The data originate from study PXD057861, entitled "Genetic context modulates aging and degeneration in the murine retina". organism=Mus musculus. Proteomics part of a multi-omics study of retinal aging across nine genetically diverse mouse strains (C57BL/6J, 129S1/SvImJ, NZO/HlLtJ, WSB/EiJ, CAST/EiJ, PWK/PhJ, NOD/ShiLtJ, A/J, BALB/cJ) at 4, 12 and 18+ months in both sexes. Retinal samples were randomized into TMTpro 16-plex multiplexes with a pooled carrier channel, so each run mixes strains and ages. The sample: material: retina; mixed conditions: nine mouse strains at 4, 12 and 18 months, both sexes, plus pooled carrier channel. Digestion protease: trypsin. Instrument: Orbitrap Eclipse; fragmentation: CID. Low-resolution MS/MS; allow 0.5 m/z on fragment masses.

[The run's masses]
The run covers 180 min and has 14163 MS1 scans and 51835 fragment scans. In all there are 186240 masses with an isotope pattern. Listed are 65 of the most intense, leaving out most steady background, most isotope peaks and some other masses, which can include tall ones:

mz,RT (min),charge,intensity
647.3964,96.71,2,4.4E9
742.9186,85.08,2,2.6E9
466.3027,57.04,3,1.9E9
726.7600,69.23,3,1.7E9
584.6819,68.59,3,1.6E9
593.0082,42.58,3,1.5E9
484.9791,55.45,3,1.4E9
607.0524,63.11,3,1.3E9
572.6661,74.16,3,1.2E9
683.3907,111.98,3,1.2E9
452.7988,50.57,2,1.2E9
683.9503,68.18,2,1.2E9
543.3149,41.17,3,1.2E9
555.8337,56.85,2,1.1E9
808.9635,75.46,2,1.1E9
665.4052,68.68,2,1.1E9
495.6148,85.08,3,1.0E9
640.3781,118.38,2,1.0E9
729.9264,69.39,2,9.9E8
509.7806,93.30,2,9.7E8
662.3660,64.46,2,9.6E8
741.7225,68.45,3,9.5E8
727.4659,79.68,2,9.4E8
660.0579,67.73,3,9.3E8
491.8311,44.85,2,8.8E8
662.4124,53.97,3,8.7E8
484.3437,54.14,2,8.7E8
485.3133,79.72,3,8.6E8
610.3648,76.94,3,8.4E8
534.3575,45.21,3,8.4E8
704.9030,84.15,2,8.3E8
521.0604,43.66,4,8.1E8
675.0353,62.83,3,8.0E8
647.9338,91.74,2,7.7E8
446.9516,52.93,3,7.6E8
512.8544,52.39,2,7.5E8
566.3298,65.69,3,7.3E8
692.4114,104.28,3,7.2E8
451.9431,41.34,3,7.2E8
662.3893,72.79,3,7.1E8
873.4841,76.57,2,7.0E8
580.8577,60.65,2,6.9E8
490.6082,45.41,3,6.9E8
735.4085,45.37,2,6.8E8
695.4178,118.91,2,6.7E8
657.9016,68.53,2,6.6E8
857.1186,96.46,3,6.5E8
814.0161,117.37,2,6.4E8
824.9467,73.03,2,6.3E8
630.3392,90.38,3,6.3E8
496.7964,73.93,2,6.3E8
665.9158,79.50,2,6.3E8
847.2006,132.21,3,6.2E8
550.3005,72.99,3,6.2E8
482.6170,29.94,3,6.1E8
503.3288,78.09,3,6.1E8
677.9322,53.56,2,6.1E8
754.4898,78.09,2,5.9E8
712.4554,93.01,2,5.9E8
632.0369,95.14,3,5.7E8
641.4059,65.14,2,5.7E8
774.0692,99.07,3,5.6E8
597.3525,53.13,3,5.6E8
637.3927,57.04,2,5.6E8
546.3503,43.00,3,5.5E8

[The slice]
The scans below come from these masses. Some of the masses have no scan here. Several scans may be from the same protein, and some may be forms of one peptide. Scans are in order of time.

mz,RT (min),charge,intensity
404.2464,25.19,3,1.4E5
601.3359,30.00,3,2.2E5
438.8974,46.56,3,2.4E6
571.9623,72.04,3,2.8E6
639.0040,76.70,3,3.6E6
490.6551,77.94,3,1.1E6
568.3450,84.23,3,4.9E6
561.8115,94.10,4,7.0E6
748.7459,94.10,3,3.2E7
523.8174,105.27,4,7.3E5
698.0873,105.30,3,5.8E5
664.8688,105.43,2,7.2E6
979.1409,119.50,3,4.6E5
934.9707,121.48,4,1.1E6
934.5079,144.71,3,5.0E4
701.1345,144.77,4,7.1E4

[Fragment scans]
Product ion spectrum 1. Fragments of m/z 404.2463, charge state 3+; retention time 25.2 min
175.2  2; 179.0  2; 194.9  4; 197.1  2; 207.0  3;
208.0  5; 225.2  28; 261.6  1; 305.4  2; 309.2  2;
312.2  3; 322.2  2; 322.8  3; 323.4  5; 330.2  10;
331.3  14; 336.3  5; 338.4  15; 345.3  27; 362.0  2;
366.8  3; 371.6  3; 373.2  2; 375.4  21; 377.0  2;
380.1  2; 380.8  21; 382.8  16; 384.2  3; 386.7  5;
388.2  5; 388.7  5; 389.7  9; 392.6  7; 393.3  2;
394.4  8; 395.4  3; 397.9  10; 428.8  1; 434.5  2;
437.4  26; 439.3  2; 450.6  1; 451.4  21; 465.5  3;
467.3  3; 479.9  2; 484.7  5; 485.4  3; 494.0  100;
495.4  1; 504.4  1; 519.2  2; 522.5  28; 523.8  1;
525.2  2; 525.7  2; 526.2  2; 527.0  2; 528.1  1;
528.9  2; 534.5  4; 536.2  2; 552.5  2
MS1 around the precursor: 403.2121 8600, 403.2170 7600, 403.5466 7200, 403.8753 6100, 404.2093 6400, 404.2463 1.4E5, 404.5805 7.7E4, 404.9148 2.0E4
Match: SHILTHAK[TMTpro]
Reliability: 0.98
Alternative assignments: none
Matched peaks:
y1 451.4
y2 522.5
y5^2+ 437.4
y6^2+ 494.0
y7^3+ 375.4
b2 225.2
b3 338.4
b5 552.5
b6^2+ 345.3
b7^2+ or y4^2+ 380.8

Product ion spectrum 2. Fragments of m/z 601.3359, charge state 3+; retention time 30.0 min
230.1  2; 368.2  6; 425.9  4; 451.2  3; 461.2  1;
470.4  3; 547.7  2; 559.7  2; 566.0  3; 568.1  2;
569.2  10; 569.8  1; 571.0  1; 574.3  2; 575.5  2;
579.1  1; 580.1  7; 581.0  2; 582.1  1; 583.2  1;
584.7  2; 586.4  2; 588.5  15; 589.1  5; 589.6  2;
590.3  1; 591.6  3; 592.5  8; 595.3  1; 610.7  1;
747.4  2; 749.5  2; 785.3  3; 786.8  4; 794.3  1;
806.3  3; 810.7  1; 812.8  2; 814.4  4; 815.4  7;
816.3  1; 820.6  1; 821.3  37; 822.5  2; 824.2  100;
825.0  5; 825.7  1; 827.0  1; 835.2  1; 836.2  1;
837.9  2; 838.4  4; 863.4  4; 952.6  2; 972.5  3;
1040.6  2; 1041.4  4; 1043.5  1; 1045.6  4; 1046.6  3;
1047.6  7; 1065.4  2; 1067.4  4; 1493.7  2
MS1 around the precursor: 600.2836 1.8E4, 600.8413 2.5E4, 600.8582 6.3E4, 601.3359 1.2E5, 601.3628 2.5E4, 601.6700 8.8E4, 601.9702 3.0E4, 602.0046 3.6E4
Match: [TMTpro]-K[TMTpro]SDNEATVSSR
Reliability: 0.95
Alternative assignments: none
Matched peaks:
y8 863.4
y10 1065.4
b2 824.2
b3^2+ 470.4
b10^2+ 814.4
b2 13C 825.0

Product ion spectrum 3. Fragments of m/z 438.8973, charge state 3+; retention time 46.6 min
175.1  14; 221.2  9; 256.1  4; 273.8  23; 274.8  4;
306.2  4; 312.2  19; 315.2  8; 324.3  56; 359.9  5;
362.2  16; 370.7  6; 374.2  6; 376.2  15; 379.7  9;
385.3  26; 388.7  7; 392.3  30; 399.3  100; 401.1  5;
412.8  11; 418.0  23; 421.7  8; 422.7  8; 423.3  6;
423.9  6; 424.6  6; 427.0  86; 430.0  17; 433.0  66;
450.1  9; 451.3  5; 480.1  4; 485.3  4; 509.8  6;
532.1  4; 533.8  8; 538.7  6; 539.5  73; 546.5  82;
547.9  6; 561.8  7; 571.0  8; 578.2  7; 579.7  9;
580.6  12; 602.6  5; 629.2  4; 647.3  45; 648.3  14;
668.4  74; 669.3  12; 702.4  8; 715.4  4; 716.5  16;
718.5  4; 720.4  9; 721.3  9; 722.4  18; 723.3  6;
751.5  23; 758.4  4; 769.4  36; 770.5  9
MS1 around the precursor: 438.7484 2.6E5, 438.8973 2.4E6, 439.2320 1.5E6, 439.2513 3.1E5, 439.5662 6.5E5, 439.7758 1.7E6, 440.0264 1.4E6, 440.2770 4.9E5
Match: [TMTpro]-SFETFSHR
Reliability: 0.99
Alternative assignments: none
Matched peaks:
y1 175.1
y2 312.2
y3 399.3
y4^2+ 273.8
y5 647.3
y5^2+ 324.3
y6^2+ 388.7
b1 392.3
b3 668.4
b4 769.4
b4^2+ 385.3
b7^2+ 571.0
y6-H2O 758.4
y6-H2O^2+ 379.7
b4-H2O^2+ 376.2
parent-H2O^3+ 433.0
y5 13C 648.3
b3 13C 669.3
b4 13C 770.5

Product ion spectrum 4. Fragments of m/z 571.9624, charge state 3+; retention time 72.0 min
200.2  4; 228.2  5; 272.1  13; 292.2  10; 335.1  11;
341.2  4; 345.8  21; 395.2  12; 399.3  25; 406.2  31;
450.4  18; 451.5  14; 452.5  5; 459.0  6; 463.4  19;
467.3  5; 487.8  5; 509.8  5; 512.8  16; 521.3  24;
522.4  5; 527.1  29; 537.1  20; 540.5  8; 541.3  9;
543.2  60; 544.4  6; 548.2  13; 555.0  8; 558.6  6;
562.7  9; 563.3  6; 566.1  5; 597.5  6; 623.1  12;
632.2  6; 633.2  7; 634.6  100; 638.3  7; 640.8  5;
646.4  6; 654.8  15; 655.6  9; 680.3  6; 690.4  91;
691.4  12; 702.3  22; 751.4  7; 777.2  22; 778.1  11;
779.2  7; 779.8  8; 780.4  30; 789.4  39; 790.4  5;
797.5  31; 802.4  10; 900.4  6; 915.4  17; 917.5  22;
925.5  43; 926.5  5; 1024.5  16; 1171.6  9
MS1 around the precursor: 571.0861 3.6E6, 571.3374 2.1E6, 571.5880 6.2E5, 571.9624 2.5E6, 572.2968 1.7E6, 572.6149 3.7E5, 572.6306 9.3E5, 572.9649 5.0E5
Match: [TMTpro]-SELYQVFHAC[Carbamidomethyl]R
Reliability: 0.99
Alternative assignments: none
Matched peaks:
y2 335.1
y3 406.2
y4 543.2
y4^2+ 272.1
y5^2+ 345.8
y6 789.4
y6^2+ 395.2
y7 917.5
y9^2+ 597.5
b2 521.3
b3 634.6
b4 797.5
b5 925.5
b5^2+ 463.4
b6 1024.5
b6^2+ 512.8
b7 1171.6
b8^2+ 654.8
b9^2+ or y5 690.4
parent-H2O^3+ 566.1
b2 13C 522.4
y4 13C 544.4
y6 13C 790.4
b5 13C 926.5

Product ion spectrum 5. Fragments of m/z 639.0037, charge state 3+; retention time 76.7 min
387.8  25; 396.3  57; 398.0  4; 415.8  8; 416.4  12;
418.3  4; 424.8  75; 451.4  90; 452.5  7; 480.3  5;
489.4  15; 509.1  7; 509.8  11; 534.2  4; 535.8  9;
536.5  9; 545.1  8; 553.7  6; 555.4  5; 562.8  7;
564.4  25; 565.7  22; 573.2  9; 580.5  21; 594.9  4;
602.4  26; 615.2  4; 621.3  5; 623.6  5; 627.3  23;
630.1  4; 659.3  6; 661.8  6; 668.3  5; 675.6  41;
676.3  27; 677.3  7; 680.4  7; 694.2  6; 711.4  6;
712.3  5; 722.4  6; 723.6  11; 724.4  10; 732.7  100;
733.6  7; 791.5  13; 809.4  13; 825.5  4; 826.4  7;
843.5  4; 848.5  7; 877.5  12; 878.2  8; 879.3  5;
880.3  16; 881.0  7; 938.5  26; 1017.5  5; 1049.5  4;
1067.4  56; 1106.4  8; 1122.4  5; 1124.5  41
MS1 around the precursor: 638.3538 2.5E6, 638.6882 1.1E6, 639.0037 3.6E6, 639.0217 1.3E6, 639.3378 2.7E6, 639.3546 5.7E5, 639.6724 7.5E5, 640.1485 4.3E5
Match: [TMTpro]-LFDEEEGPNEK[TMTpro]
Reliability: 0.99
Alternative assignments: none
Matched peaks:
y1 451.4
y2 580.5
y4 791.5
y4^2+ 396.3
y5 848.5
y5^2+ 424.8
y6^2+ 489.4
y9^2+ 675.6
b1 418.3
b3 680.4
b4 809.4
b5 938.5
b6 1067.4
b7 1124.5
b7^2+ 562.8
b10^2+ 732.7
b8-H2O^2+ 602.4
y7 or b7-H2O 1106.4
y1 13C 452.5

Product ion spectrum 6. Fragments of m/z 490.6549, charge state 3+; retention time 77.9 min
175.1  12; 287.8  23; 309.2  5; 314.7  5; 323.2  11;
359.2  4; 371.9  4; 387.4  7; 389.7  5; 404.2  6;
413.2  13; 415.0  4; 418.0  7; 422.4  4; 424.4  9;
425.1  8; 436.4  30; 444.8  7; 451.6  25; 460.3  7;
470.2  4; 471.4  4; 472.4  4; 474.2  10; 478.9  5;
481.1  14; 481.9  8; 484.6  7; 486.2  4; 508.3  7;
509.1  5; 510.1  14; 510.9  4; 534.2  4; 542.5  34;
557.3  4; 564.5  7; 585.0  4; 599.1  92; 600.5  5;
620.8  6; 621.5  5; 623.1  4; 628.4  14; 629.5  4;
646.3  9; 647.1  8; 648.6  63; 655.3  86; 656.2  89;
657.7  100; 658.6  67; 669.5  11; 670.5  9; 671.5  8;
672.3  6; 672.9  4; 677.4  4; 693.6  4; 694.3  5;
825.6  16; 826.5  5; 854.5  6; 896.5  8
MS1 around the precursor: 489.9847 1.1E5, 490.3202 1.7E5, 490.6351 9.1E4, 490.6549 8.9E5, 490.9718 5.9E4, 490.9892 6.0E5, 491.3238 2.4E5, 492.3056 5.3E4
Match: [TMTpro]-LRAPELVLVR
Reliability: 0.99
Alternative assignments: none
Matched peaks:
y1 175.1
y3 387.4
y4 486.2
y7 825.6
y7^2+ 413.2
y8 896.5
b2^2+ 287.8
b3^2+ 323.2
b5^2+ 436.4
b7^2+ 542.5
b8^2+ 599.1
b9^2+ 648.6
b2-NH3 557.3
b3-NH3 628.4
b3-NH3 13C 629.5
y7 13C 826.5

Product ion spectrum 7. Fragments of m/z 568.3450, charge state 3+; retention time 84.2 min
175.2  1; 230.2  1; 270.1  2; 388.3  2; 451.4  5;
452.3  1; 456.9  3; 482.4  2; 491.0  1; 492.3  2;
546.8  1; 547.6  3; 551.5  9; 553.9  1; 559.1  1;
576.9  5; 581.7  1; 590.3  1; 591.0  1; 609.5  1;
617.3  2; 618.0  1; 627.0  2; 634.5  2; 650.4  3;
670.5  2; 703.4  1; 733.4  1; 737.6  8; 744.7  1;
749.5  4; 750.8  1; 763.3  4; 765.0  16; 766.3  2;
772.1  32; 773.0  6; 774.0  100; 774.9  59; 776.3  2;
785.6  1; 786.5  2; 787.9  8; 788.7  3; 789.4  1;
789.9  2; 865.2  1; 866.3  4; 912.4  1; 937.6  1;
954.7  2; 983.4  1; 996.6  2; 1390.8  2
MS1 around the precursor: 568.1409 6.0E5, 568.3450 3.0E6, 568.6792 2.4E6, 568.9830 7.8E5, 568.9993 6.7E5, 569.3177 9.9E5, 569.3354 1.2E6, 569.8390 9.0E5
Match: [TMTpro]-MDVVYALK[TMTpro]R
Reliability: 0.99
Alternative assignments: none
Matched peaks:
y7^2+ 576.9
b2 551.5
b3 650.4
b4 749.5
b5^2+ 456.9
b8^2+ 765.0

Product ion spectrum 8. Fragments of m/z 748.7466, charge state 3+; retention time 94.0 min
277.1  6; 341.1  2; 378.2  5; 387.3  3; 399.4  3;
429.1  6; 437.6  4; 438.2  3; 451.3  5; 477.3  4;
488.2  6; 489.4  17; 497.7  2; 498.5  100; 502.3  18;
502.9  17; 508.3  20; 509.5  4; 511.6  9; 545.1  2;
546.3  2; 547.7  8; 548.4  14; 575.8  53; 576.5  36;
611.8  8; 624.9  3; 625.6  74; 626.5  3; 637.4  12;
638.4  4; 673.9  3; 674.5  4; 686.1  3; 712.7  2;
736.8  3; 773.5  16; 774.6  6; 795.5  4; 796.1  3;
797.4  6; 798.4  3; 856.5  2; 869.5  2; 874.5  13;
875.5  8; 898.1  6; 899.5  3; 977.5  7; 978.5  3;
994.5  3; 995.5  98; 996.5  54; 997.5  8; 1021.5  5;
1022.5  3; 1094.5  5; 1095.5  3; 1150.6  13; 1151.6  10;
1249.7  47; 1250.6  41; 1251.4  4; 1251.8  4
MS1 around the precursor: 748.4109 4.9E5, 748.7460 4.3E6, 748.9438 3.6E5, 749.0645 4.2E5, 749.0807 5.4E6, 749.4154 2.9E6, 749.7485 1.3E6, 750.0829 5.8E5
Match: [TMTpro]-LQQVTFEVPTC[Carbamidomethyl]EGK[TMTpro]
Reliability: 0.99
Alternative assignments: none
Matched peaks:
y1 451.3
y2 508.3
y3 637.4
y4 797.4
y6 995.5
y6^2+ 498.5
y7 1094.5
y7^2+ 547.7
y9^2+ 686.1
b2 546.3
b3 674.5
b4 773.5
b5 874.5
b6 1021.5
b6^2+ 511.6
b7 1150.6
b7^2+ 575.8
b8 1249.7
b8^2+ 625.6
b9^2+ 673.9
y6-H2O 977.5
b5-H2O 856.5
b11-H2O^2+ 795.5
y2 13C 509.5
y3 13C 638.4
b4 13C 774.6
y4 13C 798.4
b5 13C 875.5
y6 13C 996.5
b6 13C 1022.5
y7 13C 1095.5
b7 13C 1151.6
b8 13C 1250.6

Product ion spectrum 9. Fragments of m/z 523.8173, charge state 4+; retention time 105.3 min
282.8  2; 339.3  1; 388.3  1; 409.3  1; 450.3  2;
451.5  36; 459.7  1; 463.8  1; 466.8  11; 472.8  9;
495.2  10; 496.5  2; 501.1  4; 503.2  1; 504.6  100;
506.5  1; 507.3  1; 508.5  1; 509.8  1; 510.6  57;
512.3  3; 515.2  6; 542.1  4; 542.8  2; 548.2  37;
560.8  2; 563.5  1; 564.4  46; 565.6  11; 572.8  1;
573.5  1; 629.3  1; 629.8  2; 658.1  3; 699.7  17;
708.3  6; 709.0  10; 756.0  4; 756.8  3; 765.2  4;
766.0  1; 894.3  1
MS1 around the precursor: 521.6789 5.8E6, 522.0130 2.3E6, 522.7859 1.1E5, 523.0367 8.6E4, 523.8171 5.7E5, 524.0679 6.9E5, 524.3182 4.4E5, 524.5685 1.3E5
Match: [TMTpro]-HGC[Carbamidomethyl]TVLTALGTILK[TMTpro]
Reliability: 0.99
Alternative assignments: none
Matched peaks:
y1 451.5
y2 564.4
y2^2+ 282.8
y7^2+ 510.6
y8^2+ 560.8
b12^2+ 765.2
b11-H2O^2+ 699.7
b12-H2O^2+ 756.0

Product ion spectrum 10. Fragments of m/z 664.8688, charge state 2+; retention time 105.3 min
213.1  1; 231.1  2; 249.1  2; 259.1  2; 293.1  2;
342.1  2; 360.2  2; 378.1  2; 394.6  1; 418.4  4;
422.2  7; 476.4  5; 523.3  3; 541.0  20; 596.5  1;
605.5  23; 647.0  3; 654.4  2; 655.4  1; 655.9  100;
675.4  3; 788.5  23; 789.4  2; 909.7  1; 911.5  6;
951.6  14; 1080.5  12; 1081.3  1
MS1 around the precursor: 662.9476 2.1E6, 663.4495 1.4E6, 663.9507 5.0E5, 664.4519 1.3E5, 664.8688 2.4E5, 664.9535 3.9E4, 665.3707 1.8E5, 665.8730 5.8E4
Match: [TMTpro]-ISGLIYEET
Reliability: 0.99
Alternative assignments: none
Matched peaks:
y2 249.1
y3 378.1
y4 541.0
y8 911.5
b1 418.4
b4 675.4
b5 788.5
b6 951.6
b7 1080.5
y2-H2O 231.1
y4-H2O 523.3
parent-H2O^2+ 655.9
b5 13C 789.4

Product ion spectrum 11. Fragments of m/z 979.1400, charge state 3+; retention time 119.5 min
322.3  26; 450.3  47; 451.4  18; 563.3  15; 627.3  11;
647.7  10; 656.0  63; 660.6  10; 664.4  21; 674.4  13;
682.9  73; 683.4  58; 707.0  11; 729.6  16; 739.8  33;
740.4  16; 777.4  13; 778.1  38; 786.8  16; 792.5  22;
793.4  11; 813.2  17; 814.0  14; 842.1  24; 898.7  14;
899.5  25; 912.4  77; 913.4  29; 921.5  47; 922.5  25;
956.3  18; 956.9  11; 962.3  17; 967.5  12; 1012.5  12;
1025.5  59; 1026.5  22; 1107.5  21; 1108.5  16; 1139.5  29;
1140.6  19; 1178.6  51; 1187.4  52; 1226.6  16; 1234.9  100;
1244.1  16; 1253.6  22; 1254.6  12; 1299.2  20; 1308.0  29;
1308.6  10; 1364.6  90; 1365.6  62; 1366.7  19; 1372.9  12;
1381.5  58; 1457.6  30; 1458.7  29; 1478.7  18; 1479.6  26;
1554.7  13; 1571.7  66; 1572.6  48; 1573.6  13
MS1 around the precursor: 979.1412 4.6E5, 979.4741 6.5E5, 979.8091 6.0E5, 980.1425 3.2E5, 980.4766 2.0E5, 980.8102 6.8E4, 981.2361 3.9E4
Match: [TMTpro]-ETDYVLNNGFNPC[Carbamidomethyl]WEQTLQFR
Reliability: 0.99
Alternative assignments: none
Matched peaks:
y3 450.3
y4 563.3
y5 664.4
y6 792.5
y7 921.5
y8 1107.5
y10 1364.6
y10^2+ 682.9
y11 1478.7
y11^2+ 739.8
y13^2+ 842.1
y14^2+ 898.7
y15^2+ 956.3
y16^2+ 1012.5
b5 912.4
b6 1025.5
b7 1139.5
b8 1253.6
b8^2+ 627.3
b9^2+ 656.0
b10 1457.6
b10^2+ 729.6
b11 1571.7
b11^2+ 786.8
b17^2+ 1187.4
b19^2+ 1308.0
b20^2+ 1381.5
b11-NH3 1554.7
b11-H2O^2+ 777.4
y12^2+ or b4 813.2
y3 13C 451.4
y6 13C 793.4
b5 13C 913.4
y7 13C 922.5
b6 13C 1026.5
y8 13C 1108.5
b7 13C 1140.6
b8 13C 1254.6
y10 13C 1365.6
b10 13C 1458.7
b11 13C 1572.6

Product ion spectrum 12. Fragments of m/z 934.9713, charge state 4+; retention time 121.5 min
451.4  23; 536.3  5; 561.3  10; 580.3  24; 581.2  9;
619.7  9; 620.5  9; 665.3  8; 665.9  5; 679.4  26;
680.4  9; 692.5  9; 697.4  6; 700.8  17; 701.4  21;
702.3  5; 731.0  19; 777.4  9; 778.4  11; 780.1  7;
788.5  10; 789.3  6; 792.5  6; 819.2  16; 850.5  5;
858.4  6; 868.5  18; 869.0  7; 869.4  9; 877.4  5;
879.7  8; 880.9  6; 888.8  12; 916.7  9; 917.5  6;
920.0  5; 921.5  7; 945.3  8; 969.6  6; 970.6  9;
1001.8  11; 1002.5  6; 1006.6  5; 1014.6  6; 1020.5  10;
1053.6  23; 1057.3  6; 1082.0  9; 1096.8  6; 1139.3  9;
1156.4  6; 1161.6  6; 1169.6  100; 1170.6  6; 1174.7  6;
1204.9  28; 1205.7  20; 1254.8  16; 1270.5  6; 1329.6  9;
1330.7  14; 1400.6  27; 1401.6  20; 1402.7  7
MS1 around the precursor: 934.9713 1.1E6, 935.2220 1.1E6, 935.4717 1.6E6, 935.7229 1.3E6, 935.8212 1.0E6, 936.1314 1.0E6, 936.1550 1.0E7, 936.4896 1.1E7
Match: [TMTpro]-FMNSGQTC[Carbamidomethyl]VAPDYILC[Carbamidomethyl]DPSIQNEIVEK[TMTpro]
Reliability: 0.90
Alternative assignments: none
Matched peaks:
y1 451.4
y2 580.3
y3 679.4
y4 792.5
y5 921.5
y10^2+ 731.0
y11^2+ 788.5
y12^2+ 868.5
y17^2+ 1169.6
y18^2+ 1204.9
b3 697.4
b6 969.6
b9 1329.6
b10 1400.6
b13^2+ 888.8
b14^2+ 945.3
b15^2+ 1001.8
b16^2+ 1082.0
b17^2+ 1139.3
y2 13C 581.2
y3 13C 680.4
b10 13C 1401.6

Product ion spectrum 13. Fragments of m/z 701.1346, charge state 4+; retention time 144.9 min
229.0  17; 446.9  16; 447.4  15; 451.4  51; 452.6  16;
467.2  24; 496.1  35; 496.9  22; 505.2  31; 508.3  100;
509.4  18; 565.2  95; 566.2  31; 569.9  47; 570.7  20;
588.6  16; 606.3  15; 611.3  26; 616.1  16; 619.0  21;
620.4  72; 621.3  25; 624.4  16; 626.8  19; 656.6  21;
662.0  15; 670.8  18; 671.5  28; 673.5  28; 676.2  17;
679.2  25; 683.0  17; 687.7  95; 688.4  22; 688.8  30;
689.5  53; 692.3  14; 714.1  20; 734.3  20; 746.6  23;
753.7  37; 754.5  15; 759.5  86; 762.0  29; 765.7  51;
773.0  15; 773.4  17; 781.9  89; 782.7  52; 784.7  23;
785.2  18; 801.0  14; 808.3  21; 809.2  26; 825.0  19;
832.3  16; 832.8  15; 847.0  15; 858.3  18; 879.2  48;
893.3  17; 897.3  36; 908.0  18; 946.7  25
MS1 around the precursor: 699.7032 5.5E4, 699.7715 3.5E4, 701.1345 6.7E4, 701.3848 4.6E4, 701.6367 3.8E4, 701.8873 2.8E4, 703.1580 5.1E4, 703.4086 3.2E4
Match: [TMTpro]-NSLFGSVETWPWQVLSTGGK[TMTpro]
Reliability: 0.99
Alternative assignments: none
Matched peaks:
y1 451.4
y2 508.3
y3 565.2
y5 753.7
y11^2+ 781.9
y12^2+ 832.8
y13^2+ 897.3
y14^2+ 946.7
b11^2+ 762.0
y2 13C 509.4
y3 13C 566.2

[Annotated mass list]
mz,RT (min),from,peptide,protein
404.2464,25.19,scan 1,SHILTHAK[TMTpro],Yy1
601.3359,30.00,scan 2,[TMTpro]-K[TMTpro]SDNEATVSSR,Xrn1
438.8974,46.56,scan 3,[TMTpro]-SFETFSHR,Aldh3a1
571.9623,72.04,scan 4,[TMTpro]-SELYQVFHAC[Carbamidomethyl]R,Dpysl5
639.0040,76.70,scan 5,[TMTpro]-LFDEEEGPNEK[TMTpro],Htatsf1
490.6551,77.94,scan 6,[TMTpro]-LRAPELVLVR,Plcd3
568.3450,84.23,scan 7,[TMTpro]-MDVVYALK[TMTpro]R,H4c1
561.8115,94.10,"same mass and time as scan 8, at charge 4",[TMTpro]-LQQVTFEVPTC[Carbamidomethyl]EGK[TMTpro],Synpr
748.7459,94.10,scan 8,[TMTpro]-LQQVTFEVPTC[Carbamidomethyl]EGK[TMTpro],Synpr
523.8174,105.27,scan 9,[TMTpro]-HGC[Carbamidomethyl]TVLTALGTILK[TMTpro],Mb
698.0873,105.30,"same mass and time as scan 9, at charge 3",[TMTpro]-HGC[Carbamidomethyl]TVLTALGTILK[TMTpro],Mb
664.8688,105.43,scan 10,[TMTpro]-ISGLIYEET,H4c1
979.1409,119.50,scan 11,[TMTpro]-ETDYVLNNGFNPC[Carbamidomethyl]WEQTLQFR,Plcd3
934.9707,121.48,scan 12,[TMTpro]-FMNSGQTC[Carbamidomethyl]VAPDYILC[Carbamidomethyl]DPSIQNEIVEK[TMTpro],Aldh3a1
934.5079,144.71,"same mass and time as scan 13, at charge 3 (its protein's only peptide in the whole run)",[TMTpro]-NSLFGSVETWPWQVLSTGGK[TMTpro],Hebp1 (rests on one peptide)
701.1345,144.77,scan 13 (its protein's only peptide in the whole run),[TMTpro]-NSLFGSVETWPWQVLSTGGK[TMTpro],Hebp1 (rests on one peptide)

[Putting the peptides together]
- Scans 3 and 12: 2 peptides of Aldehyde dehydrogenase, dimeric NADP-preferring (Aldh3a1, P47739). These scans cover residues 237-263 and 418-425 of its 453 residues.
- Scans 6 and 11: 2 peptides of 1-phosphatidylinositol 4,5-bisphosphate phosphodiesterase delta-3 (Plcd3, Q8K2J0). These scans cover residues 699-729 of its 785 residues.
- Scans 7 and 10: 2 peptides of Histone H4 (H4c1, P62806). These scans cover residues 47-55 and 85-93 of its 103 residues.